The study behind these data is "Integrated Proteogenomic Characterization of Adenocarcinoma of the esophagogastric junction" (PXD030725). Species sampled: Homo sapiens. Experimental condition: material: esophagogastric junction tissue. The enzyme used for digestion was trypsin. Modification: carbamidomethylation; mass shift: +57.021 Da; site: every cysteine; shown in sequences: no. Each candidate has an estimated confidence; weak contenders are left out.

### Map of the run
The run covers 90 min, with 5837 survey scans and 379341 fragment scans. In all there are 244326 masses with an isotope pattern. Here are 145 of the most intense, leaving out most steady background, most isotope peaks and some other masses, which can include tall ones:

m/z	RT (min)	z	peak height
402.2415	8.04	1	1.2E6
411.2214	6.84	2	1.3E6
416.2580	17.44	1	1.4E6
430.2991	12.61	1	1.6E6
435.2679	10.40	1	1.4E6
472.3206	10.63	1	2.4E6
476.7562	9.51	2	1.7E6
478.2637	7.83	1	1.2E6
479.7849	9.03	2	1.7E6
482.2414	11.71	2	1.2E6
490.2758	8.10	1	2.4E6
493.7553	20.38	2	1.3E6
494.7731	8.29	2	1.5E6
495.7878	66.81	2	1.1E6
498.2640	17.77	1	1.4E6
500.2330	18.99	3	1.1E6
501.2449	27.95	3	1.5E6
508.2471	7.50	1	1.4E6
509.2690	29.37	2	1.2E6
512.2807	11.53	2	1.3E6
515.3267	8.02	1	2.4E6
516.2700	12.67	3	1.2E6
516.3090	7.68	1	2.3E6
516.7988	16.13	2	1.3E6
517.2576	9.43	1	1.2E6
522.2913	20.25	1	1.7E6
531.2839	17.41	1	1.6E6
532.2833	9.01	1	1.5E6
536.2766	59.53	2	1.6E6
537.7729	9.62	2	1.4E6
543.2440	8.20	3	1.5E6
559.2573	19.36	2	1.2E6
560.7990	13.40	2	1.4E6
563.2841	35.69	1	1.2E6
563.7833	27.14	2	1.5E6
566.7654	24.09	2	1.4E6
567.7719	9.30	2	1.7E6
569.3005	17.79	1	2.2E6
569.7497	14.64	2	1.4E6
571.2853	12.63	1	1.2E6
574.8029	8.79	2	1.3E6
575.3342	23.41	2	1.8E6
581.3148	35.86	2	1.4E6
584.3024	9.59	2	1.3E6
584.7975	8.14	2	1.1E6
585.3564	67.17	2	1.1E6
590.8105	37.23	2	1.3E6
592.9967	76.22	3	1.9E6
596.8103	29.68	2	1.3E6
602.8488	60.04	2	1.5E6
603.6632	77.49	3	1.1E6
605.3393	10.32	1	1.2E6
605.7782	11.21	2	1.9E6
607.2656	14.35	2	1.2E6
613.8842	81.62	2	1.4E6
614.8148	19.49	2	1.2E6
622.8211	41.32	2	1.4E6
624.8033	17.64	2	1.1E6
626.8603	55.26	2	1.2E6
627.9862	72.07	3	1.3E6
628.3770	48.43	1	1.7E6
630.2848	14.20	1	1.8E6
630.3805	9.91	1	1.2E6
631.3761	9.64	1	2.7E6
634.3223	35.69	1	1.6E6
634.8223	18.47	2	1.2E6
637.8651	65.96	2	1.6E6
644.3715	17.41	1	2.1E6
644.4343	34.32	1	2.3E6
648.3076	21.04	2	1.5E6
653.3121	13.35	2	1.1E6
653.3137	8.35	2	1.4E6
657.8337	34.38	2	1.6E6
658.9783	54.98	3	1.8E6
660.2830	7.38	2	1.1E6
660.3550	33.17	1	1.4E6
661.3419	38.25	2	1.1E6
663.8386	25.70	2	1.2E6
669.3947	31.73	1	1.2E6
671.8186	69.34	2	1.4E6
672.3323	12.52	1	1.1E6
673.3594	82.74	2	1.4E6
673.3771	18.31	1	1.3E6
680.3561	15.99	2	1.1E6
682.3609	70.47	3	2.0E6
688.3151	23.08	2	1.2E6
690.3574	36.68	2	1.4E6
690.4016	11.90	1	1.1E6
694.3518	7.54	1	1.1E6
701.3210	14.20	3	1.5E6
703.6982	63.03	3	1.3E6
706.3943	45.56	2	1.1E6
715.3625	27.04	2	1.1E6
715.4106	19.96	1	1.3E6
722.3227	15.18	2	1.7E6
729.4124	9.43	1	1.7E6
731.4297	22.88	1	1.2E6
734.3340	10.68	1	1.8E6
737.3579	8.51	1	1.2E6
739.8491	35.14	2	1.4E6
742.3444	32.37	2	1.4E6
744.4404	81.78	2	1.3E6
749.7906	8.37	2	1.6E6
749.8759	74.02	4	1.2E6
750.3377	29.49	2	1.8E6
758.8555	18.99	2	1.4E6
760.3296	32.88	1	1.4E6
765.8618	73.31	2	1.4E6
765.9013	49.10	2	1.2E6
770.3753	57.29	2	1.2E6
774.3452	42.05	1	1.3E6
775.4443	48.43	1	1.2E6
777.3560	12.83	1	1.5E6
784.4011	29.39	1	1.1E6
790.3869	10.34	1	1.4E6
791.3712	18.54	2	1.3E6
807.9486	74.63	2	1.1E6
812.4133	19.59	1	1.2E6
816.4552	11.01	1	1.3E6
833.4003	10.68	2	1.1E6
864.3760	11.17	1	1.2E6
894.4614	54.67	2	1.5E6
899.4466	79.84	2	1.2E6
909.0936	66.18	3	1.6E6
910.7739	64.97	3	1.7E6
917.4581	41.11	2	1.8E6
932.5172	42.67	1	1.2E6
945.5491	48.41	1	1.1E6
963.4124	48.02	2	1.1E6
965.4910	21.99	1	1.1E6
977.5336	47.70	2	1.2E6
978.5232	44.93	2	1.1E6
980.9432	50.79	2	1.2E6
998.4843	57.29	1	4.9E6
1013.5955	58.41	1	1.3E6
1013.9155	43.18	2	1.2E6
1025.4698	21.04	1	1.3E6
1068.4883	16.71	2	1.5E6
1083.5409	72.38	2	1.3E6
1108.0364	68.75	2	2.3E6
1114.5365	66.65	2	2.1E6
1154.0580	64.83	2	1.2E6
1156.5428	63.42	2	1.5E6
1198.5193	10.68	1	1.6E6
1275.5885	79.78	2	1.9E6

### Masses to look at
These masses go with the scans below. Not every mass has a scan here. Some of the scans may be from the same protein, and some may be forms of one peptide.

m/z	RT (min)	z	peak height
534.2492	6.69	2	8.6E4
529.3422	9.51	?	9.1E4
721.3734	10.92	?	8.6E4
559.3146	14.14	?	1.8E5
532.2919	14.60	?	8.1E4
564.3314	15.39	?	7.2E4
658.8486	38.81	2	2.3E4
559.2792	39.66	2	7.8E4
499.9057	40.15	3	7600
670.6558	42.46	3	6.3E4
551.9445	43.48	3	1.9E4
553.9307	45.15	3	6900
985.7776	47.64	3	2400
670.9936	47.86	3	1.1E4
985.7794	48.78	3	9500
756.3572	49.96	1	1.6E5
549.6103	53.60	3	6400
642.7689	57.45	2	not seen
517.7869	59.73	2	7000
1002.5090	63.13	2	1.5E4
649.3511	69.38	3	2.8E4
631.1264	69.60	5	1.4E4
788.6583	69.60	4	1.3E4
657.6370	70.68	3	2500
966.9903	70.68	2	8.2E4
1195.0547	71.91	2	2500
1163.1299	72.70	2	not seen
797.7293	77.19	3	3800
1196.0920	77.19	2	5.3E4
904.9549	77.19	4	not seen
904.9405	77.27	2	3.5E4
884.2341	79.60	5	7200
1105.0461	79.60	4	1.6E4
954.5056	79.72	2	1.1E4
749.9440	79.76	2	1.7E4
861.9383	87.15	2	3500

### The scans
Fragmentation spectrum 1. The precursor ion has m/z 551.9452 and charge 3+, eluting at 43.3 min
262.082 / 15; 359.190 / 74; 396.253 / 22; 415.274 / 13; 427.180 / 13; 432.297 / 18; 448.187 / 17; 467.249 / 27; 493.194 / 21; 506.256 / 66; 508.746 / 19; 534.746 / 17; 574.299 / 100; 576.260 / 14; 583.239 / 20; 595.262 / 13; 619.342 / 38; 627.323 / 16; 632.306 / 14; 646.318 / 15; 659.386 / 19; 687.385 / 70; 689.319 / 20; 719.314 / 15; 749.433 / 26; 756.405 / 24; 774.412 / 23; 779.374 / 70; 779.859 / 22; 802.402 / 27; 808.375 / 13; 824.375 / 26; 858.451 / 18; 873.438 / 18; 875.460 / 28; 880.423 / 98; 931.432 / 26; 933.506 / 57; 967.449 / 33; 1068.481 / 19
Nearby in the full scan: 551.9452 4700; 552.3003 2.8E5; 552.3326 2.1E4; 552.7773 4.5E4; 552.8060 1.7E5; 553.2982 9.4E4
Identified fragments: y3 +PDK at 359.19 | y4 +F at 506.26 | y5 +I at 619.34 | y6 +C at 779.37 | y7 +T at 880.42 | y8 +S at 967.45 | b5 at 574.30 | b6 +L at 687.39 | b7 +S at 774.41 | b8 +T at 875.46 | b4-H2O at 396.25 | b7-H2O at 756.41 | a6 at 659.39 | int(TC) at 262.08
Rank 1: KVVSCLSTCIFPDK (confidence 99%)

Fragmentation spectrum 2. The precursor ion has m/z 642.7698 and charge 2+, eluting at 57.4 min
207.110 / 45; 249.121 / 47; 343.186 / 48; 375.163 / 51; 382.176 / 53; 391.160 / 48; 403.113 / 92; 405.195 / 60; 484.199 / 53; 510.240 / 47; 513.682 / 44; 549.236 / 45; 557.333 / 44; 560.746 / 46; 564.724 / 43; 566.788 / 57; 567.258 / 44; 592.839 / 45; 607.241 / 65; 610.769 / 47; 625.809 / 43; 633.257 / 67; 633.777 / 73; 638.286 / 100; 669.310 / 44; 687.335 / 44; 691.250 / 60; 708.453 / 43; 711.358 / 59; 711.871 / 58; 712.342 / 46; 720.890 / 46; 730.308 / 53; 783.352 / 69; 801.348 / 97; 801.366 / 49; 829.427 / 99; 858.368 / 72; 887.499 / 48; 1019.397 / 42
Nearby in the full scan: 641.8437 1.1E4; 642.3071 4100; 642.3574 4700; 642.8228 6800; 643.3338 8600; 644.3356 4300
Identified fragments: b3 +AYF at 382.18 | b5 +QQ at 638.29 | b6 +Y at 801.35 | b7 +G at 858.37 | y2-H2O at 249.12 | a2 at 207.11
Rank 1: AYFQQYGCTF (confidence 98%)

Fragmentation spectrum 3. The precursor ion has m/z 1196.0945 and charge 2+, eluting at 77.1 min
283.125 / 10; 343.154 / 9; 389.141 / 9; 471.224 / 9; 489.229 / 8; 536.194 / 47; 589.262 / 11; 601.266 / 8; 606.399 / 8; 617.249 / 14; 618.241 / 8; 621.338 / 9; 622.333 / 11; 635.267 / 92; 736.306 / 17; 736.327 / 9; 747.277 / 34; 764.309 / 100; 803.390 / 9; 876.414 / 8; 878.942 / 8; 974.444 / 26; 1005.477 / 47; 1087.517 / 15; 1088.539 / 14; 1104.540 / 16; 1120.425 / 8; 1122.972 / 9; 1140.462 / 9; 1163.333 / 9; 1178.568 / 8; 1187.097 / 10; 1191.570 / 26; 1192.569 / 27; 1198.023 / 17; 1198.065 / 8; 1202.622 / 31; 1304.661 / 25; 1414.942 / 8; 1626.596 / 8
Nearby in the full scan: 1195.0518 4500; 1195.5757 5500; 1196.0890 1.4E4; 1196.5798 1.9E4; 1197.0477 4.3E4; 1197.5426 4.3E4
Identified fragments: y9 at 1005.48 | y10 +V at 1104.54 | y11 +S at 1191.57 | y12 +L at 1304.66 | b4 at 536.19 | b5 +V at 635.27 | b6 +E at 764.31 | b8 +PI at 974.44 | b3-H2O at 389.14 | b5-H2O at 617.25 | b5-NH3 at 618.24 | b6-NH3 at 747.28 | precursor-H2O(2+) at 1187.10 | y11 isotope at 1192.57
Rank 1: EYNEVEPIILSVGEEDEVSIK (confidence 90%)

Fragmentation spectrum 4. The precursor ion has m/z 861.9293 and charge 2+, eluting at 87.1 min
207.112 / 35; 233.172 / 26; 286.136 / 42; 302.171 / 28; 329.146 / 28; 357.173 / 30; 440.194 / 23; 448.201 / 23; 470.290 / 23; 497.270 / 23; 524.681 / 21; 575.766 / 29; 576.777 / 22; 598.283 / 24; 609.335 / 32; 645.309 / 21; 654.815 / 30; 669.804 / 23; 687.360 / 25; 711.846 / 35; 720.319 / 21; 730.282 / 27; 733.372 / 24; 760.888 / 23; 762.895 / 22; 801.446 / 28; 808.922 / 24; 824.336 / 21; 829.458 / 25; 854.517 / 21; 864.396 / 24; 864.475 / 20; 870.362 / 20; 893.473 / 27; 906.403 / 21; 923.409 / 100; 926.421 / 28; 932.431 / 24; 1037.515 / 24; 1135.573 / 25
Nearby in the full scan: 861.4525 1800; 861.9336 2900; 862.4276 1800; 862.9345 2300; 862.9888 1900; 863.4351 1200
Identified fragments: y7 at 687.36 | b7 at 824.34 | b8 +V at 923.41 | b10 +IV at 1135.57 | y3-NH3 at 286.14 | a2 at 207.11
Rank 1: SFDPFTEVIVDGIVAN (confidence 50%)

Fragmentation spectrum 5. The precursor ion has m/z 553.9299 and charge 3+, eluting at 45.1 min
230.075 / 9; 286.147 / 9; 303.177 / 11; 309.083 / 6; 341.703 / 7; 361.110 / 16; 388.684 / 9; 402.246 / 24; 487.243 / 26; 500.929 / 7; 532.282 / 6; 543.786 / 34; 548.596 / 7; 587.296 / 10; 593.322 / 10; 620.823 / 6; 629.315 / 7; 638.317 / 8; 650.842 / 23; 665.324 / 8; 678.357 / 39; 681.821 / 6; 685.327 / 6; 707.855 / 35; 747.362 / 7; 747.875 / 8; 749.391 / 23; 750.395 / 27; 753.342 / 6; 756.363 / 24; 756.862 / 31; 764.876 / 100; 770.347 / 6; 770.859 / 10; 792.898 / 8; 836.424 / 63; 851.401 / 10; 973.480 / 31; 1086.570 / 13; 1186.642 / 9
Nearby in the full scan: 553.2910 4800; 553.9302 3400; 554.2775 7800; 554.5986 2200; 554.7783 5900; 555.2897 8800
Identified fragments: y3 +GAR at 303.18 | y4 +V at 402.25 | y6 +FE at 678.36 | y7 +A at 749.39 | y8 +S at 836.42 | y9 +H at 973.48 | y9(2+) at 487.24 | y10 +L at 1086.57 | y10(2+) at 543.79 | y11(2+) +V at 593.32 | y13(2+) +DN at 707.86 | y14(2+) +N at 764.88 | y3-NH3 at 286.15 | y14-NH3(2+) at 756.36 | int(ND) at 230.08 | y14-NH3(2+) isotope at 756.86
Rank 1: MNDNVLHSAFEVGAR (confidence 99%)

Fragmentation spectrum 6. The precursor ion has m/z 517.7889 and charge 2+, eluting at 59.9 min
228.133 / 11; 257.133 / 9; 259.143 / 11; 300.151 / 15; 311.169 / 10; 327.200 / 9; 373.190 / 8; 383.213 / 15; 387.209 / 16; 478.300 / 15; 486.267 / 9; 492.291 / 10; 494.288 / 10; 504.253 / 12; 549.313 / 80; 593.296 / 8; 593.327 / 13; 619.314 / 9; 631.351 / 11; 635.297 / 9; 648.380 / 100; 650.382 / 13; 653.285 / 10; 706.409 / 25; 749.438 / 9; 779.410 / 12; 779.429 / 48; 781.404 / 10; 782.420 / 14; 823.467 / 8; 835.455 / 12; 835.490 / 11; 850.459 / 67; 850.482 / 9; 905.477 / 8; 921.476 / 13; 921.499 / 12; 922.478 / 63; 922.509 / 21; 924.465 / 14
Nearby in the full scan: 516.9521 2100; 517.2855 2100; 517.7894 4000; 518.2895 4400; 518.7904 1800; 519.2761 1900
Identified fragments: y4 at 492.29 | y5 +G at 549.31 | y6 +V at 648.38 | y7 +M at 779.43 | y8 +A at 850.46 | y9 +A at 921.50 | b4 at 387.21 | b5 +V at 486.27 | y6-NH3 at 631.35 | int(GGL) at 228.13 | int(VGGL) at 327.20 | int(AAMV) at 373.19
Rank 1: LAAMVGGLFR (confidence 99%)

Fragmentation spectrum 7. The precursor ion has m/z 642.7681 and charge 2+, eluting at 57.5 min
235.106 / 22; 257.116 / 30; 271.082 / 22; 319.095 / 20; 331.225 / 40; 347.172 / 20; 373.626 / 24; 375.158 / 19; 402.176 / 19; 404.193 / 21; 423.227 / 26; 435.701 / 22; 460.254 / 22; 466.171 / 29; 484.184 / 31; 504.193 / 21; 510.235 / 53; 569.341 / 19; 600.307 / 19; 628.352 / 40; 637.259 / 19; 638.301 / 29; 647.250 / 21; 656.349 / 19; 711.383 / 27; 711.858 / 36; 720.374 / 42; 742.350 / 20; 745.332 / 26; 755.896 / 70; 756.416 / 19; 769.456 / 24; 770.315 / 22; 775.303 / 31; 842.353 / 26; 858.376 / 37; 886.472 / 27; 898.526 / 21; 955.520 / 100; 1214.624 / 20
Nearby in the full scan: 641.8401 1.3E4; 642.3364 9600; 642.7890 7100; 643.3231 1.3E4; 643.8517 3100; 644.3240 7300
Identified fragments: y4 at 484.18 | y5 +Y at 647.25 | y6 +Q at 775.30 | b2 +AY at 235.11 | b4 +FQ at 510.24 | b5 +Q at 638.30 | b7 +YG at 858.38 | y4-H2O at 466.17 | int(FQQ) at 404.19
Rank 1: AYFQQYGCTF (confidence 99%)

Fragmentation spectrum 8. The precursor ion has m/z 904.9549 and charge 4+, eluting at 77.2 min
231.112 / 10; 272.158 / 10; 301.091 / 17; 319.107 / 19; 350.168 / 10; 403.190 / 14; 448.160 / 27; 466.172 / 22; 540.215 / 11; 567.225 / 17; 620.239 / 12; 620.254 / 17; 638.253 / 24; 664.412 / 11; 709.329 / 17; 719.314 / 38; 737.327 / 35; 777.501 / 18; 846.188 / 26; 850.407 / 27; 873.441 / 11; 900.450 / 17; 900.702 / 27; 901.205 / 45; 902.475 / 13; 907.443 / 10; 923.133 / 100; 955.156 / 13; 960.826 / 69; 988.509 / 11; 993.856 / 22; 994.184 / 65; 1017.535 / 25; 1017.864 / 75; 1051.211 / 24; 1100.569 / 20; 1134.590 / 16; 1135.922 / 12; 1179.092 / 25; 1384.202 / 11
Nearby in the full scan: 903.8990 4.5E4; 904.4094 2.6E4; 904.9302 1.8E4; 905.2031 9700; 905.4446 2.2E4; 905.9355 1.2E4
Identified fragments: y6 at 664.41 | y7 +L at 777.50 | y25(2+) at 1384.20 | y25(3+) at 923.13 | y26(3+) +I at 960.83 | y27(3+) +V at 993.86 | y28(3+) +A at 1017.54 | y29(3+) +T at 1051.21 | b3 +GCT at 319.11 | b4 +F at 466.17 | b5 +T at 567.23 | b6 +A at 638.25 | b7 +V at 737.33 | b8 +I at 850.41 | b3-H2O at 301.09 | b4-H2O at 448.16 | b6-H2O at 620.25 | b7-H2O at 719.31 | a7 at 709.33 | precursor-H2O(4+) at 900.45 | precursor-NH3(4+) at 900.70 | int(TAV) at 272.16 | int(TFT) at 350.17 | y27(3+) isotope at 994.18 | y28(3+) isotope at 1017.86
Rank 1: GCTFTAVIPTNVFGPHDNFNIEDGHVLPGLIHK (confidence 90%)

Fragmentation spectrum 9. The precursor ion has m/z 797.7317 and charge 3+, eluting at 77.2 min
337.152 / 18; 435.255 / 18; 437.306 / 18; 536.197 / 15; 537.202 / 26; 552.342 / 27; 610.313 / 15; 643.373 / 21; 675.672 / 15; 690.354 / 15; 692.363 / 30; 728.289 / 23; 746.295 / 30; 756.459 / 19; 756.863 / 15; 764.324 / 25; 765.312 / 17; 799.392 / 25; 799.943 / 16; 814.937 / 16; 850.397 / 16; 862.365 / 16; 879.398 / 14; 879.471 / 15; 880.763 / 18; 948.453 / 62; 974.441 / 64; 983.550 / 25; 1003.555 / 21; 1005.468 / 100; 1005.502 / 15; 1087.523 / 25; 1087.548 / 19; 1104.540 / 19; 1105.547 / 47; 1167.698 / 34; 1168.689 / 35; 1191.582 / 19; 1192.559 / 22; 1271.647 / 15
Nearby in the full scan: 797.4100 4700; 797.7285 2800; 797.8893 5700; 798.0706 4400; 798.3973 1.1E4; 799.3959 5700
The same neutral mass as scan 3, in a different charge state and at about the same time. Shared peaks include scan 3's b4, b6, b8, y9, y10 and y11.
Identified fragments: y6 at 690.35 | y8 +EE at 948.45 | y9 +G at 1005.47 | y10 +V at 1104.54 | y11 +S at 1191.58 | b4 at 536.20 | b6 +VE at 764.32 | b8 +PI at 974.44 | b9 +I at 1087.52 | b6-H2O at 746.30
Rank 1: EYNEVEPIILSVGEEDEVSIK (confidence 90%)

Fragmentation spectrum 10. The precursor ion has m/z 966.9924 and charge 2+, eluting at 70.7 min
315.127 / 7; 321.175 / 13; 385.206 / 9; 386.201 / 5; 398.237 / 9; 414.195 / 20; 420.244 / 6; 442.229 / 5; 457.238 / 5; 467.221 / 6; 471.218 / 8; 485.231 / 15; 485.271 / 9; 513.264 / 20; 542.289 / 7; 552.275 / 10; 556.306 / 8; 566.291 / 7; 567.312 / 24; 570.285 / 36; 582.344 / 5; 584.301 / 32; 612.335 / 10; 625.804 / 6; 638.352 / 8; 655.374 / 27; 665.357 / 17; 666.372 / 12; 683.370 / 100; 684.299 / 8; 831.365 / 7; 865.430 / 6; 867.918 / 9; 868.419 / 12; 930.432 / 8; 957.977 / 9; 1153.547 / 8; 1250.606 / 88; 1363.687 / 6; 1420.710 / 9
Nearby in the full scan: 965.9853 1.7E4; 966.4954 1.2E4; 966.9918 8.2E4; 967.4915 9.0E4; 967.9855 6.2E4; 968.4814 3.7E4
Identified fragments: y3 +SSK at 321.18 | y4 +V at 420.24 | y5 +F at 567.31 | y10 at 1153.55 | y11 +P at 1250.61 | y11(2+) at 625.80 | y12 +L at 1363.69 | y13 +G at 1420.71 | y17(2+) at 867.92 | b4 at 385.21 | b5 +G at 442.23 | b6 +A at 513.26 | b7 +G at 570.29 | b8 +L at 683.37 | b7-H2O at 552.28 | b8-H2O at 665.36 | a6 at 485.27 | a7 at 542.29 | a8 at 655.37 | precursor-H2O(2+) at 957.98 | int(ADGA) at 315.13 | int(PGEDWV) at 684.30 | y17(2+) isotope at 868.42
Rank 1: VVADGAGLPGEDWVFVSSK (confidence 99%)

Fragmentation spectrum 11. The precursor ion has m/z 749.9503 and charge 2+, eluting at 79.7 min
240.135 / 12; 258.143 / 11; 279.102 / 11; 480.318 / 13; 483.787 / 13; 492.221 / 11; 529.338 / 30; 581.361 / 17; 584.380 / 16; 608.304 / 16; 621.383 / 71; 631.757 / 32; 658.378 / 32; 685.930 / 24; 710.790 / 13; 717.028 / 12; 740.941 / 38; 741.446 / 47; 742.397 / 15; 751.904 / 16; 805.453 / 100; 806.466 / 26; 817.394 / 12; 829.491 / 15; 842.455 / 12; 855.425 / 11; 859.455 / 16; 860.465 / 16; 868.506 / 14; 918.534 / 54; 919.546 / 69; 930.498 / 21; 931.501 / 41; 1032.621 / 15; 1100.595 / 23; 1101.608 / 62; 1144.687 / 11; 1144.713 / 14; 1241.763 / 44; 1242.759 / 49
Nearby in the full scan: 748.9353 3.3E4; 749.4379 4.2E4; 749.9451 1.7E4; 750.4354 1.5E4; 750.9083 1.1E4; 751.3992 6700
Identified fragments: y4 at 529.34 | y5 +E at 658.38 | y6 +F at 805.45 | y7 +I at 918.53 | y9 +LL at 1144.71 | y10 +P at 1241.76 | y10(2+) at 621.38 | b2 +EK at 258.14 | b5 +PLL at 581.36 | b2-H2O at 240.14 | precursor-H2O(2+) at 740.94 | precursor-NH3(2+) at 741.45 | int(PLLIF) at 584.38 | y10 isotope at 1242.76
Rank 1: EKPLLIFEILQR (confidence 99%)

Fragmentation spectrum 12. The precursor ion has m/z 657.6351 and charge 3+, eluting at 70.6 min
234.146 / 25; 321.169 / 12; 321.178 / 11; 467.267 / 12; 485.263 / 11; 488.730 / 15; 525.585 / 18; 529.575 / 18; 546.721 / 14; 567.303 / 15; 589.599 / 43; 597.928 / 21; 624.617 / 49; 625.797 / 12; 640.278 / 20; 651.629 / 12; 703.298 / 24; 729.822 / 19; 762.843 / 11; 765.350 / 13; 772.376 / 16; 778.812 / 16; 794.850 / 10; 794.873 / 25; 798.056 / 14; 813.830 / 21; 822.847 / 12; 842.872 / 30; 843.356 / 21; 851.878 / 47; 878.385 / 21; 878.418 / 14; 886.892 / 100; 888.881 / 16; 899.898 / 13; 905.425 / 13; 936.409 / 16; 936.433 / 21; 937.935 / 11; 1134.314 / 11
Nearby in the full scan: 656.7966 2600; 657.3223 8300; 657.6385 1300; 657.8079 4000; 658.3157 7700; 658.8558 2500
Identified fragments: y2 +SK at 234.15 | y3 +S at 321.18 | y5 +FV at 567.30 | y13(2+) at 729.82 | y14(2+) +A at 765.35 | y17(2+) +ADG at 886.89 | y18(2+) +V at 936.43 | y18(3+) at 624.62 | y16-NH3(2+) at 842.87 | y17-NH3(2+) at 878.39 | precursor-H2O(3+) at 651.63
Rank 1: VVADGAGLPGEDWVFVSSK with a calcium ion in place of two protons (+37.947 Da); the site is not settled (confidence 30%)

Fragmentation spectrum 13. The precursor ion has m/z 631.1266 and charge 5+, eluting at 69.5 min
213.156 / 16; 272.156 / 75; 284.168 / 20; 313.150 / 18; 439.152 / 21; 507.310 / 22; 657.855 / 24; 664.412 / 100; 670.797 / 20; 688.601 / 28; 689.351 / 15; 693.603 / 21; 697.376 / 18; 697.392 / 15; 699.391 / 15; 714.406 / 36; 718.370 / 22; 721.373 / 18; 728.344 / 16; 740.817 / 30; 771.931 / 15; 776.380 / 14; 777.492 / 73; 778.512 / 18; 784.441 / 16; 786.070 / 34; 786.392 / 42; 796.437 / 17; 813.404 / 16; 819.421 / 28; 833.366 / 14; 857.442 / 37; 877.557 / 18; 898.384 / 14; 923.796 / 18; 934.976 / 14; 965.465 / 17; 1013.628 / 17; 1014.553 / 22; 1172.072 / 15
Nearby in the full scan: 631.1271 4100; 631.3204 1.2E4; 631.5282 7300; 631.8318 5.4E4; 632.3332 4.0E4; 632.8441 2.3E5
Identified fragments: y2 +HK at 284.17 | y6 at 664.41 | y7 +L at 777.49 | y9 +HV at 1013.63 | y9(2+) at 507.31 | y12(2+) +EDG at 657.86 | y13(2+) +I at 714.41 | y21(3+) at 786.07 | b3 +TAV at 272.16 | b7 at 697.39 | b8 +V at 796.44 | int(PTN) at 313.15 | int(EDGH) at 439.15
Rank 1: TAVIPTNVFGPHDNFNIEDGHVLPGLIHK (confidence 90%)

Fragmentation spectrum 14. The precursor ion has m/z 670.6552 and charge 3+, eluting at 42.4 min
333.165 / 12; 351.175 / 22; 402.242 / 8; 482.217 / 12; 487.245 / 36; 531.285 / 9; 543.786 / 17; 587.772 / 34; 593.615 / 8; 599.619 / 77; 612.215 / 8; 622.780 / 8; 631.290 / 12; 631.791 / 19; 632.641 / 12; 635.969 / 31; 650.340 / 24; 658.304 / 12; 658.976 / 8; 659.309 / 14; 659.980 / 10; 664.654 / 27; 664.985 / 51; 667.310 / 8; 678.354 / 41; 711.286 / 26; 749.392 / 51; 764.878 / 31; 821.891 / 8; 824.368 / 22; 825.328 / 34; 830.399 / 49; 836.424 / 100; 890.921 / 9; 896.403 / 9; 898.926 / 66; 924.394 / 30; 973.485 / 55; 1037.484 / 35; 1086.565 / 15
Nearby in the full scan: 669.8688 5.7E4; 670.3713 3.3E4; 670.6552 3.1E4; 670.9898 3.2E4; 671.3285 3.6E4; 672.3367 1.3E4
Compared with scan 5, this peptide measures about 350.18 Da heavier. Recurring here: scan 5's y6, y7, y8, y9, y9(2+), y10, y10(2+) and y14(2+).
Identified fragments: y4 at 402.24 | y5 +E at 531.29 | y6 +F at 678.35 | y7 +A at 749.39 | y8 +S at 836.42 | y9 +H at 973.49 | y9(2+) at 487.25 | y10 +L at 1086.57 | y10(2+) at 543.79 | y12(2+) +NV at 650.34 | y14(2+) +ND at 764.88 | y15(2+) +M at 830.40 | y16(2+) +H at 898.93 | y16(3+) at 599.62 | y17(3+) +V at 632.64 | b3 +NVH at 351.18 | b4 +M at 482.22 | b6 +ND at 711.29 | b7 +N at 825.33 | b8 +V at 924.39 | b9 +L at 1037.48 | b10(2+) +H at 587.77 | b11(2+) +S at 631.29 | y15-NH3(2+) at 821.89 | b3-H2O at 333.17 | b11-NH3(2+) at 622.78 | a8 at 896.40 | precursor-H2O(3+) at 664.65 | precursor-NH3(3+) at 664.99
Rank 1: NVHMNDNVLHSAFEVGAR (confidence 99%)

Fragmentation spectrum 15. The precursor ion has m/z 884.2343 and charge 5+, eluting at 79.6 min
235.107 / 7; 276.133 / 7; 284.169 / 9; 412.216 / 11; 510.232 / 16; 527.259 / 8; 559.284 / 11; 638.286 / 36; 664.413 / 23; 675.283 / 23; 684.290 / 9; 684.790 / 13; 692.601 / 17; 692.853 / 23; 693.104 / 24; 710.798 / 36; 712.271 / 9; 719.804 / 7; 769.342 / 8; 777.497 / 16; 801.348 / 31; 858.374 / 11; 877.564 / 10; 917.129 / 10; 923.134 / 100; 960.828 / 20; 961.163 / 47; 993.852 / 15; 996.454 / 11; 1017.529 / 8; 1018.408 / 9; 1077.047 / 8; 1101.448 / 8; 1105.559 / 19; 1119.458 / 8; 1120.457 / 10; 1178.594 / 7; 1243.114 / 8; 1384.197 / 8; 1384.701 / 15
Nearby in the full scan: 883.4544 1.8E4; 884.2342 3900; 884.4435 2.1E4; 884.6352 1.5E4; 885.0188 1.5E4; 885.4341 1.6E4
Compared with scan 8, the neutral mass is about 800.34 Da heavier. The peaks in common include scan 8's y6, y7, y25(2+), y25(3+), y26(3+), y27(3+) and y28(3+). Shifted by that mass: scan 8's b3 to 1119.46 (b9 here).
Identified fragments: y2 +HK at 284.17 | y6 at 664.41 | y7 +L at 777.50 | y21(2+) at 1178.59 | y25(2+) at 1384.20 | y25(3+) at 923.13 | y26(3+) +I at 960.83 | y27(3+) +V at 993.85 | y28(3+) +A at 1017.53 | b2 +AY at 235.11 | b4 +FQ at 510.23 | b5 +Q at 638.29 | b6 +Y at 801.35 | b7 +G at 858.37 | b8 +C at 1018.41 | b9 +T at 1119.46 | b9-H2O at 1101.45 | int(FQ) at 276.13 | int(PTNV) at 412.22 | int(PTNVF) at 559.28 | y26(3+) isotope at 961.16 | b9 isotope at 1120.46 | y25(2+) isotope at 1384.70
Rank 1: AYFQQYGCTFTAVIPTNVFGPHDNFNIEDGHVLPGLIHK (confidence 90%)

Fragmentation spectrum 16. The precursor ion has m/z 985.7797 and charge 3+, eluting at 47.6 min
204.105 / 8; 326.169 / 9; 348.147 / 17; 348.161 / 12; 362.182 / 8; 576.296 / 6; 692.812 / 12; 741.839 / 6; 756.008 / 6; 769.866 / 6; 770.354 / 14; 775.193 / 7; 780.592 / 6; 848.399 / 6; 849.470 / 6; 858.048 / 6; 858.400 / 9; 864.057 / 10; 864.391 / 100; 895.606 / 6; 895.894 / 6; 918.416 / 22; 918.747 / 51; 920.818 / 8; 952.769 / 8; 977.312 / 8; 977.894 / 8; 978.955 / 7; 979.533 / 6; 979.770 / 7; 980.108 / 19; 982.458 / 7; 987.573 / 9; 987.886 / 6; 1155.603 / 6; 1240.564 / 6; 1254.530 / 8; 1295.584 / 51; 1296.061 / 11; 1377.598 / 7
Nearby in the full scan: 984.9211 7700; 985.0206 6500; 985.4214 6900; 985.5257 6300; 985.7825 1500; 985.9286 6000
Identified fragments: y12(2+) at 692.81 | y14(2+) +GP at 769.87 | y16(2+) +HN[Deamidated] at 895.89 | y23(2+) at 1295.58 | y23(3+) at 864.06 | y24(3+) +Y at 918.42 | b5 at 576.30 | b3-H2O at 348.16 | precursor-H2O(3+) at 979.77 | precursor-NH3(3+) at 980.11 | int(PID) at 326.17 | y24(3+) isotope at 918.75
Rank 1: TTYPIDETMIHN[Deamidated]GPPHNSNFGYSYAK (confidence 30%); else TTYPIDETMIHNGPPHN[Deamidated]SNFGYSYAK (confidence 15%); else TTYPIDETMIHNGPPHNSN[Deamidated]FGYSYAK (confidence 10%)
Same sequence; the site is what is uncertain.

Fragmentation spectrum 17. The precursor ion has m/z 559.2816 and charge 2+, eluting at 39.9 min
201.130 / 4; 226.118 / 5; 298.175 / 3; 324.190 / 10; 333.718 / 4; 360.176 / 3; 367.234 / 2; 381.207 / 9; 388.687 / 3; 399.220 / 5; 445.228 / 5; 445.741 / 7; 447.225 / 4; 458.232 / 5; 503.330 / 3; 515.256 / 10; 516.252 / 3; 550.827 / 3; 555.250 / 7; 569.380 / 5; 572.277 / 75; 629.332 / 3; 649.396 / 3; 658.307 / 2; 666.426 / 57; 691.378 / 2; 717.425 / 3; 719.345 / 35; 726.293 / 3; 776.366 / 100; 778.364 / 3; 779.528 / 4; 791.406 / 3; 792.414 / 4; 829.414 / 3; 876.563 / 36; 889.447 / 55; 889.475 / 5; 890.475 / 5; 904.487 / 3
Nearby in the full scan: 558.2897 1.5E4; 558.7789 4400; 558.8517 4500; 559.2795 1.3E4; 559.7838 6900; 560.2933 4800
Identified fragments: y4 at 458.23 | y5 +G at 515.26 | y6 +G at 572.28 | y7 +F at 719.35 | y7(2+) at 360.18 | y8 +G at 776.37 | y8(2+) at 388.69 | y9 +L at 889.45 | y9(2+) at 445.23 | b4 at 399.22 | y6-NH3 at 555.25 | b3-H2O at 324.19
Rank 1: EVLGFGGPDAR (confidence 99%)

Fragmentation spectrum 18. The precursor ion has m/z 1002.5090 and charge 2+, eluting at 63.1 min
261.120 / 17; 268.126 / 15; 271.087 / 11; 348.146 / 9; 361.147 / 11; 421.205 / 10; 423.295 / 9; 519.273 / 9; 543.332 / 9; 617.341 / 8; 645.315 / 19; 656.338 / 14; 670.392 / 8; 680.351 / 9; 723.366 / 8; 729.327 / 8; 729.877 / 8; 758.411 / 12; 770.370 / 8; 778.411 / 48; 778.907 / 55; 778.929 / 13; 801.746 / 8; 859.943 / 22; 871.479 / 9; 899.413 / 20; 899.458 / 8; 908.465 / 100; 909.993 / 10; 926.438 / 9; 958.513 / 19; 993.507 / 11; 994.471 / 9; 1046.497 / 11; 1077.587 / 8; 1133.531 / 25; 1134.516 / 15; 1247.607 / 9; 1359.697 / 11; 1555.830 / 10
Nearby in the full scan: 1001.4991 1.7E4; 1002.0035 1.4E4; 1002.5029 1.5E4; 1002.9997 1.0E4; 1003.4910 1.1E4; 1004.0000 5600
Identified fragments: y5 at 519.27 | y6 +H at 656.34 | y7 +N at 770.37 | y8 +E at 899.41 | y9 +F at 1046.50 | y10 +S at 1133.53 | y12 +IL at 1359.70 | y12(2+) at 680.35 | y13(2+) +V at 729.88 | y14 +P at 1555.83 | y14(2+) at 778.41 | y15(2+) +Y at 859.94 | y16(2+) +P at 908.47 | b6 at 645.32 | b7 +I at 758.41 | b8 +L at 871.48 | b9 +S at 958.51 | y16-H2O(2+) at 899.46 | b3-H2O at 268.13 | precursor-H2O(2+) at 993.51 | int(PVIL) at 423.30 | y14(2+) isotope at 778.91
Rank 1: TSPYPVILSFENHVDSAK (confidence 99%)

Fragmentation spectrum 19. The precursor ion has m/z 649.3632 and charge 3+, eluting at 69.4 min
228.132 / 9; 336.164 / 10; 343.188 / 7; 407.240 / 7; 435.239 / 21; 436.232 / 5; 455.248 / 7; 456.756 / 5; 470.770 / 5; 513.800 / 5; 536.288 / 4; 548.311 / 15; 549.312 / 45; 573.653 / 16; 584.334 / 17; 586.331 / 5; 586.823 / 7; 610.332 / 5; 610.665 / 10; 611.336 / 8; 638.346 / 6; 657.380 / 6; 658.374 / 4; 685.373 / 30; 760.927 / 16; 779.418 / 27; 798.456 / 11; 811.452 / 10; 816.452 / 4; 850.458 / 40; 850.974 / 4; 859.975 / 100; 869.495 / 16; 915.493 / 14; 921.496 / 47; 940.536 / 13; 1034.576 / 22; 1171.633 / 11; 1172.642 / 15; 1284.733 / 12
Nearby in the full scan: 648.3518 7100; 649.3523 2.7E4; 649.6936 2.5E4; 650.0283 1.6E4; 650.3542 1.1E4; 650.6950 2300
Compared with scan 6, this peptide measures about 911.50 Da heavier. The peaks in common include that scan's y5, y7, y8 and y9.
Identified fragments: y5 at 549.31 | y7 +MV at 779.42 | y8 +A at 850.46 | y9 +A at 921.50 | y10 +L at 1034.58 | y11 +H at 1171.63 | y11(2+) at 586.33 | y12 +I at 1284.73 | y14(2+) +HV at 760.93 | y15(2+) +T at 811.45 | y16(2+) +P at 859.98 | y16(3+) at 573.65 | b2 +VQ at 228.13 | b8(2+) at 456.76 | b11(2+) +LAA at 584.33 | y16-H2O(2+) at 850.97 | y17-NH3(2+) at 915.49 | int(PTH) at 336.16 | int(PTHVIH) at 685.37 | y11 isotope at 1172.64
Rank 1: VQPTHVIHLAAMVGGLFR (confidence 99%)

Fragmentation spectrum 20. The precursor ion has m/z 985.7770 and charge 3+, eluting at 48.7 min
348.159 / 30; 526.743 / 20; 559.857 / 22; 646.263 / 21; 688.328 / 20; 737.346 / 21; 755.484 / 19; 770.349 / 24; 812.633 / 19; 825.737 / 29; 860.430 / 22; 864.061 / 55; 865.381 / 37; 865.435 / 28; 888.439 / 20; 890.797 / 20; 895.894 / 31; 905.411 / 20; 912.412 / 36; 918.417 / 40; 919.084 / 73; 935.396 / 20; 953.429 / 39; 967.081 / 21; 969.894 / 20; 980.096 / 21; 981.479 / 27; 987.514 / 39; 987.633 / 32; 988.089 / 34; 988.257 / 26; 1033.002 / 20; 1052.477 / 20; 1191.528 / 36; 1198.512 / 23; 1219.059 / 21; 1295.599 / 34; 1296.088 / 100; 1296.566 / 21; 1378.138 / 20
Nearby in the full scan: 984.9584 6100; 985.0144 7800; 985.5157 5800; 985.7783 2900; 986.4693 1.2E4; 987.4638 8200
Identified fragments: y6 at 688.33 | y14(2+) at 770.35 | y16(2+) +HN at 895.89 | y23(2+) at 1295.60 | y23(3+) at 864.06 | y24(3+) +Y at 918.42 | b9 at 1052.48 | b13(2+) at 737.35 | b3-H2O at 348.16 | precursor-NH3(3+) at 980.10
Rank 1: TTYPIDETMIHNGPPHN[Deamidated]SNFGYSYAK (confidence 20%); else TTYPIDETMIHN[Deamidated]GPPHNSNFGYSYAK (confidence 10%); else TTYPIDETMIHNGPPHNSN[Deamidated]FGYSYAK (confidence 10%)
Same sequence; the site is what is uncertain.

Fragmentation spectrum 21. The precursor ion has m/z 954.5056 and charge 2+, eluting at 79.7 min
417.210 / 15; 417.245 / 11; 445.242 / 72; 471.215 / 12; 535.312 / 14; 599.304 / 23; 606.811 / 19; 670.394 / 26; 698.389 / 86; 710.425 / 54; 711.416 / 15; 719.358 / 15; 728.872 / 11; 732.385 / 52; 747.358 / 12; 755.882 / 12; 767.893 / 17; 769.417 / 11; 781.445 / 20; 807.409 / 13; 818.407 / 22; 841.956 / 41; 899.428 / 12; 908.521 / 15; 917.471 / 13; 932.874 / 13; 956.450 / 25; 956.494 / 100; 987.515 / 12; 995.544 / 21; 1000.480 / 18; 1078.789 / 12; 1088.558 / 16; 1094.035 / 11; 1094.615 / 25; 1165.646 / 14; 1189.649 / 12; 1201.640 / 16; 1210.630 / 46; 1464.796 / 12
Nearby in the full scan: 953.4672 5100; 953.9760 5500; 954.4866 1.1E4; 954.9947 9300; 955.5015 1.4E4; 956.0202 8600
Identified fragments: y6 at 719.36 | y9 +PSP at 1000.48 | y11 +PL at 1210.63 | y14(2+) +PGV at 732.39 | y15(2+) +A at 767.89 | b4 at 445.24 | b7 +PGV at 698.39 | b9 +PL at 908.52 | b12 +PSP at 1189.65 | a4 at 417.25 | a7 at 670.39
Rank 1: YPLAPGVPLPSPQDLMGR (confidence 90%)

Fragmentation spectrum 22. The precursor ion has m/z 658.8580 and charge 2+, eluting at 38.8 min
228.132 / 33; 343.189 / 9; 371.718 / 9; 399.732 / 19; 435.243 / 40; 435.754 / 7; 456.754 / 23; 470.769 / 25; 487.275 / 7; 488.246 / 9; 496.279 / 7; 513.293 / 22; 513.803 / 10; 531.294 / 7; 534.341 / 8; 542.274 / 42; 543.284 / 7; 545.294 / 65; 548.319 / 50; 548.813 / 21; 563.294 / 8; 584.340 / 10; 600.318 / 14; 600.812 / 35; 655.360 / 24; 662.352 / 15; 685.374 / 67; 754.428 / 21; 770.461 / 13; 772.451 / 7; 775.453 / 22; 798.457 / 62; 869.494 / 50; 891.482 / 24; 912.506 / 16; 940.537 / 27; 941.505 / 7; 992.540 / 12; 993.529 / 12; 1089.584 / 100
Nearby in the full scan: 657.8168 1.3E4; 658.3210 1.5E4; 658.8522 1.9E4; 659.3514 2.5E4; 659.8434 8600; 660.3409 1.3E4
Relative to scan 19, this peptide measures about 629.37 Da lighter. Recurring here: that scan's b2, b8(2+) and b11(2+). Moved by the same mass, divided by the ion's charge: scan 19's y11 to 542.27 (y5 here), y12 to 655.36 (y6 here), y16(2+) to 545.29 (y10(2+) here).
Identified fragments: y5 at 542.27 | y6 +I at 655.36 | y7 +V at 754.43 | y8 +H at 891.48 | y9 +T at 992.54 | y10 +P at 1089.58 | y10(2+) at 545.29 | b2 +VQ at 228.13 | b5 +PTH at 563.29 | b6 +V at 662.35 | b7 +I at 775.45 | b8 +H at 912.51 | b8(2+) at 456.75 | b9(2+) +L at 513.29 | b10(2+) +A at 548.81 | b11(2+) +A at 584.34 | y11-H2O(2+) at 600.32 | y11-NH3(2+) at 600.81 | int(HVIH) at 487.28 | int(PTHVI) at 548.32 | int(PTHVIH) at 685.37
Rank 1: VQPTHVIHLAAM (confidence 99%)

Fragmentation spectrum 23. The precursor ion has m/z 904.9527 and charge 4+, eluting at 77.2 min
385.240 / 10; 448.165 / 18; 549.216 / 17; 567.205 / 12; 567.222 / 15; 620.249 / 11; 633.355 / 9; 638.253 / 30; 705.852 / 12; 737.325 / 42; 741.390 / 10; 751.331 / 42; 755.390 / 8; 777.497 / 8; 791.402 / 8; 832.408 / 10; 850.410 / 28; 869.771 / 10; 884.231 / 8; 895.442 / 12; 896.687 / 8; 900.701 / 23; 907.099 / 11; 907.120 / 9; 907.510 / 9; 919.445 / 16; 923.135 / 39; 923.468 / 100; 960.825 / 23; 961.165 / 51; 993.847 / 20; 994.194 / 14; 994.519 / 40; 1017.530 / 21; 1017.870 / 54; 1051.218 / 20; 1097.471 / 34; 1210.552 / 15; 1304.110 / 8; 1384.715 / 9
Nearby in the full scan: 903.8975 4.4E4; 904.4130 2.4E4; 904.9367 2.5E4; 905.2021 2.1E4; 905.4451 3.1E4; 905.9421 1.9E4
Same precursor as scan 8 and at about the same time. Shared peaks include scan 8's b7, b8, y7, y25(3+), y26(3+), y27(3+), y28(3+) and y29(3+).
Identified fragments: y7 at 777.50 | y25(3+) at 923.14 | y26(3+) +I at 960.83 | y27(3+) +V at 993.85 | y28(3+) +A at 1017.53 | y29(3+) +T at 1051.22 | b5 at 567.22 | b6 +A at 638.25 | b7 +V at 737.33 | b8 +I at 850.41 | b4-H2O at 448.17 | b5-H2O at 549.22 | b6-H2O at 620.25 | b8-H2O at 832.41 | precursor-NH3(4+) at 900.70 | y25(3+) isotope at 923.47 | y26(3+) isotope at 961.17 | y28(3+) isotope at 1017.87
Rank 1: GCTFTAVIPTNVFGPHDNFNIEDGHVLPGLIHK (confidence 60%)

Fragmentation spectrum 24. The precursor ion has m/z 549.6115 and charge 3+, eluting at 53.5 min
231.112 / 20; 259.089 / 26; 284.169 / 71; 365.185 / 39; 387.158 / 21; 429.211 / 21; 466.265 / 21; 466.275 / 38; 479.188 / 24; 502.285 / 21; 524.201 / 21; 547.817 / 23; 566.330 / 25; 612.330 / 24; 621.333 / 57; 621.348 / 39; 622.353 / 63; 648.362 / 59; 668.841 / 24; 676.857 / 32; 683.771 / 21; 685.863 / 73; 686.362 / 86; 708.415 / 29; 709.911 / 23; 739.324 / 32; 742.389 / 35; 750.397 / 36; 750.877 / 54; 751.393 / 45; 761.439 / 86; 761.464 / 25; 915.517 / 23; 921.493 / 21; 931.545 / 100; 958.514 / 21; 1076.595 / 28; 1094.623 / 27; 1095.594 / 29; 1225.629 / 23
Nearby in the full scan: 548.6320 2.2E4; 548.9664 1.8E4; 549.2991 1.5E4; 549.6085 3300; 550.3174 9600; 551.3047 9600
Identified fragments: y2 +HK at 284.17 | y5 +QHV at 648.36 | y6 +L at 761.44 | y8 +GL at 931.55 | y8(2+) at 466.28 | y9 +Y at 1094.62 | y9(2+) at 547.82 | y10(2+) +F at 621.35 | y11(2+) +E at 685.86 | y12(2+) +E at 750.40 | b12(2+) at 750.88 | y11-H2O(2+) at 676.86 | y11(2+) isotope at 686.36
Rank 1: FEEFYGLLQHVHK (confidence 99%)

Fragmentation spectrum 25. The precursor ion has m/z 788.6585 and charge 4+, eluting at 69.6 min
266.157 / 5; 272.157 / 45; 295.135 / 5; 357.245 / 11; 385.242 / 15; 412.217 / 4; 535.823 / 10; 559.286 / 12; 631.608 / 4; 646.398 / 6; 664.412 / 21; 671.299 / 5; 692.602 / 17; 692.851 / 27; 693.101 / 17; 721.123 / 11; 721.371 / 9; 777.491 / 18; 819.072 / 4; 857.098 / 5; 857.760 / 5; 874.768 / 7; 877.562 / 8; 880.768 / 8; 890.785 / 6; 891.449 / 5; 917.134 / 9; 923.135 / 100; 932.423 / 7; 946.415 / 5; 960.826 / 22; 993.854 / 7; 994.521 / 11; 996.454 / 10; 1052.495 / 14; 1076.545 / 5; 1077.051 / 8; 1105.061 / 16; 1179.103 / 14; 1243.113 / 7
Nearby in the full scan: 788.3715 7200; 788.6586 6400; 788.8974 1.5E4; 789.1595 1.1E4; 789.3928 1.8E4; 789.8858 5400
Same neutral mass as scan 13, at another charge and at about the same time. Shared peaks include scan 13's b3, y6 and y7.
Identified fragments: y6 at 664.41 | y7 +L at 777.49 | y10(2+) +GHV at 535.82 | y19(2+) at 1076.55 | y20(2+) +G at 1105.06 | y22(3+) +VF at 819.07 | y23(3+) +N at 857.10 | y24(3+) +T at 890.79 | y25(3+) +P at 923.14 | y26(3+) +I at 960.83 | y27(3+) +V at 993.85 | b3 +TAV at 272.16 | b4 +I at 385.24 | int(PTNV) at 412.22 | int(PTNVF) at 559.29 | y19(2+) isotope at 1077.05
Rank 1: TAVIPTNVFGPHDNFNIEDGHVLPGLIHK (confidence 90%)

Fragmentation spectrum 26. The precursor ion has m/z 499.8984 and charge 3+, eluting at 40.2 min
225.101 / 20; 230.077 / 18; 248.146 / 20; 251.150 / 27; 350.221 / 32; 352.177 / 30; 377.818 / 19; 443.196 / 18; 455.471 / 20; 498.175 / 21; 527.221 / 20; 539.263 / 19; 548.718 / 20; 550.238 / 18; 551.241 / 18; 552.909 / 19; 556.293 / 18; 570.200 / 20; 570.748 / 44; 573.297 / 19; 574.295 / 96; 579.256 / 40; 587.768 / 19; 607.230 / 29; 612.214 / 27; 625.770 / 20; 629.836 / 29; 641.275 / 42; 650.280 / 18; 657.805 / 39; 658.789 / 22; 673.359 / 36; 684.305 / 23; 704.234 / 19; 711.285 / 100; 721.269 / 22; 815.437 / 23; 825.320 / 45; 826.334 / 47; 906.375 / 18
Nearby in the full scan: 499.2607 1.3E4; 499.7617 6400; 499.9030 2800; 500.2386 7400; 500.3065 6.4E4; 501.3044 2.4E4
Compared with scan 14, this peptide measures about 512.27 Da lighter. Recurring here: that scan's b6, b7 and b10(2+). Moved by the same mass: scan 14's y10 to 574.30 (y5 here).
Identified fragments: y5 at 574.30 | y6 +V at 673.36 | b6 at 711.29 | b7 +N at 825.32 | b10(2+) +VLH at 587.77 | y4-H2O at 443.20 | b8-H2O at 906.38 | b10-NH3(2+) at 579.26
Rank 1: NVHMNDNVLHSAF (confidence 75%)

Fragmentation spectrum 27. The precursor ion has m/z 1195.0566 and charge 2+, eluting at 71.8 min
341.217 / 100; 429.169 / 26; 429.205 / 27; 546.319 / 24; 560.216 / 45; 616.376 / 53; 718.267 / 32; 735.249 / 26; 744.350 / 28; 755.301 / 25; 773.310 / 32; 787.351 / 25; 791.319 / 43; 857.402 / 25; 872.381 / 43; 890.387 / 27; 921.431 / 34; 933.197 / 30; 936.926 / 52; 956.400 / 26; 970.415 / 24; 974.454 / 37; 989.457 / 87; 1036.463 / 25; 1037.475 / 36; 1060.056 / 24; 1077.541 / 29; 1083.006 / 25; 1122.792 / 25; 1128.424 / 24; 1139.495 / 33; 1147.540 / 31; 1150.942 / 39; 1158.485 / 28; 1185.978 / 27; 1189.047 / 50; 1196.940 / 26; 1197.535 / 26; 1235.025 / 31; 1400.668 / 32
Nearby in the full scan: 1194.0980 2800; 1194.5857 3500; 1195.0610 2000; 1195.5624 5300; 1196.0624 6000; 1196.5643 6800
Identified fragments: y6 at 616.38 | b7 at 791.32 | b8 +V at 890.39 | b9 +V at 989.46 | b7-H2O at 773.31 | b8-H2O at 872.38
Rank 1: TSETEGWVVSSESCSFLSIGAR (confidence 60%)

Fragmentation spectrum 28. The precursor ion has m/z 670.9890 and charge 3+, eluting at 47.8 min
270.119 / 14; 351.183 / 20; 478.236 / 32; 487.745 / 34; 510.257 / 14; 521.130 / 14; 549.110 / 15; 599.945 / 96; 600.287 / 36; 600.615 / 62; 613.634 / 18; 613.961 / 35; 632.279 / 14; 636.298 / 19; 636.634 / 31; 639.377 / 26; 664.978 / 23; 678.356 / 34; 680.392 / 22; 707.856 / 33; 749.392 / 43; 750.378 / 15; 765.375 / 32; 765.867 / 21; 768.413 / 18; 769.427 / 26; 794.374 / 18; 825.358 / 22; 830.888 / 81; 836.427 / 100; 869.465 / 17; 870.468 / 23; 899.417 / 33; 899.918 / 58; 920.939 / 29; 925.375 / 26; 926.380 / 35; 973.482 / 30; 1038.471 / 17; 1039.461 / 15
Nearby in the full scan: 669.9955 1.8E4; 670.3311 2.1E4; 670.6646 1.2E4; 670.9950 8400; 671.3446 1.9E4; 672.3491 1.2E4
Compared with scan 14, the neutral mass is about 1.00 Da heavier. Shared peaks include that scan's y6, y7, y8 and y9. Shifted by that mass, divided by the ion's charge: scan 14's b8 to 925.38, b9 to 1038.47, y14(2+) to 765.38, y15(2+) to 830.89, y16(2+) to 899.42.
Identified fragments: y6 at 678.36 | y7 +A at 749.39 | y8 +S at 836.43 | y9 +H at 973.48 | y13(2+) at 707.86 | y14(2+) +N[Deamidated] at 765.38 | y15(2+) +M at 830.89 | y16(2+) +H at 899.42 | y16(3+) at 599.95 | b8 at 925.38 | b9 +L at 1038.47 | y9-H2O(2+) at 478.24 | precursor-H2O(3+) at 664.98 | y16(2+) isotope at 899.92
Rank 1: NVHMN[Deamidated]DNVLHSAFEVGAR (confidence 95%); else NVHMNDN[Deamidated]VLHSAFEVGAR (confidence 5%)
Same sequence; the site is what is uncertain.

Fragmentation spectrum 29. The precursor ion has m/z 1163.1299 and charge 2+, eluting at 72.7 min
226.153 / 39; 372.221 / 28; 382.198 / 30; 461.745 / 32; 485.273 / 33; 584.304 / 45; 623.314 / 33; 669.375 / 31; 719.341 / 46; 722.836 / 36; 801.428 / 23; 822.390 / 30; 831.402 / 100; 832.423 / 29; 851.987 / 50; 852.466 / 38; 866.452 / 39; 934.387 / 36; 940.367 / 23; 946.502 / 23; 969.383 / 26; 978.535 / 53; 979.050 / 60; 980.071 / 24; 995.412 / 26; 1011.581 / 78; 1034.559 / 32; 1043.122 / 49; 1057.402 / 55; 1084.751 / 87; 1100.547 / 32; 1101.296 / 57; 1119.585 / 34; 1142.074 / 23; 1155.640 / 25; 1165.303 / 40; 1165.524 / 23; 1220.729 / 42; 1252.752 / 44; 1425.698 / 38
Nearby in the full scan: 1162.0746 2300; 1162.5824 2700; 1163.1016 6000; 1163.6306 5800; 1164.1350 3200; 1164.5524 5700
Identified fragments: -
Rank 1: not identified

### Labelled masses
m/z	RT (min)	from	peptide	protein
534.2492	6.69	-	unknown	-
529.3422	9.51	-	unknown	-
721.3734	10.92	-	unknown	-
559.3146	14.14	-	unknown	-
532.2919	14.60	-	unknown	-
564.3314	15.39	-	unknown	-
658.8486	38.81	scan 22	VQPTHVIHLAAM	GFUS
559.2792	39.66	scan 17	EVLGFGGPDAR	PLCB3
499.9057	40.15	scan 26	NVHMNDNVLHSAF (uncertain)	GFUS, if the peptide is right
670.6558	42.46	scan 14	NVHMNDNVLHSAFEVGAR	GFUS
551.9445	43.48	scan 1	KVVSCLSTCIFPDK	GFUS
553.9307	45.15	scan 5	MNDNVLHSAFEVGAR	GFUS
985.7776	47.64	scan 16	TTYPIDETMIHN[Deamidated]GPPHNSNFGYSYAK (only a guess)	GFUS, if the peptide is right
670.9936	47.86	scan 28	NVHMN[Deamidated]DNVLHSAFEVGAR (site uncertain)	GFUS
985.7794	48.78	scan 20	TTYPIDETMIHNGPPHN[Deamidated]SNFGYSYAK (only a guess)	GFUS, if the peptide is right
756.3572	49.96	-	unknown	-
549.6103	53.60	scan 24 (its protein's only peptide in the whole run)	FEEFYGLLQHVHK	PARD6B (rests on one peptide)
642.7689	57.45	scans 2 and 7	AYFQQYGCTF	GFUS
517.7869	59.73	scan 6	LAAMVGGLFR	GFUS
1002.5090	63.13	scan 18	TSPYPVILSFENHVDSAK	PLCB3
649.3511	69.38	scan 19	VQPTHVIHLAAMVGGLFR	GFUS
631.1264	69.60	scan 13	TAVIPTNVFGPHDNFNIEDGHVLPGLIHK	GFUS
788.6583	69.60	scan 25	TAVIPTNVFGPHDNFNIEDGHVLPGLIHK	GFUS
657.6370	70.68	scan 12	VVADGAGLPGEDWVFVSSK with a calcium ion in place of two protons (+37.947 Da) (unlocalised) (only a guess)	GFUS, if the peptide is right
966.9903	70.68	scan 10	VVADGAGLPGEDWVFVSSK	GFUS
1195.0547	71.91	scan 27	TSETEGWVVSSESCSFLSIGAR (uncertain)	PPAT, if the peptide is right
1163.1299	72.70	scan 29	unknown	-
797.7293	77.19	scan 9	EYNEVEPIILSVGEEDEVSIK	GFUS
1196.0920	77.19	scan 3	EYNEVEPIILSVGEEDEVSIK	GFUS
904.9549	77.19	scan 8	GCTFTAVIPTNVFGPHDNFNIEDGHVLPGLIHK	GFUS
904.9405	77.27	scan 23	GCTFTAVIPTNVFGPHDNFNIEDGHVLPGLIHK (uncertain)	GFUS, if the peptide is right
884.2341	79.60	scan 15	AYFQQYGCTFTAVIPTNVFGPHDNFNIEDGHVLPGLIHK	GFUS
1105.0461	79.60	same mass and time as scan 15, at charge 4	AYFQQYGCTFTAVIPTNVFGPHDNFNIEDGHVLPGLIHK	GFUS
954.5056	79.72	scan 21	YPLAPGVPLPSPQDLMGR	PLCB3
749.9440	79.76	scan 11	EKPLLIFEILQR	RPAP3
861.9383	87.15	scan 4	SFDPFTEVIVDGIVAN (only a guess)	PLCB3, if the peptide is right

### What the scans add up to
- Scans 1, 2, 3, 5, 6, 7, 8, 9, 10, 13, 14, 15, 19, 22, 25 and 28: 12 peptides of GDP-L-fucose synthase (GFUS, Q13630). These scans cover residues 26-44, 61-78, 90-121, 156-194 and 233-253 of its 321 residues. Scans 12, 16, 20, 23 and 26 may belong here too.
- Scans 17, 18 and 21: 3 peptides of 1-phosphatidylinositol 4,5-bisphosphate phosphodiesterase beta-3 (PLCB3, Q01970). These scans cover residues 88-98, 403-420 and 445-462 of its 1234 residues. Scan 4 may belong here too.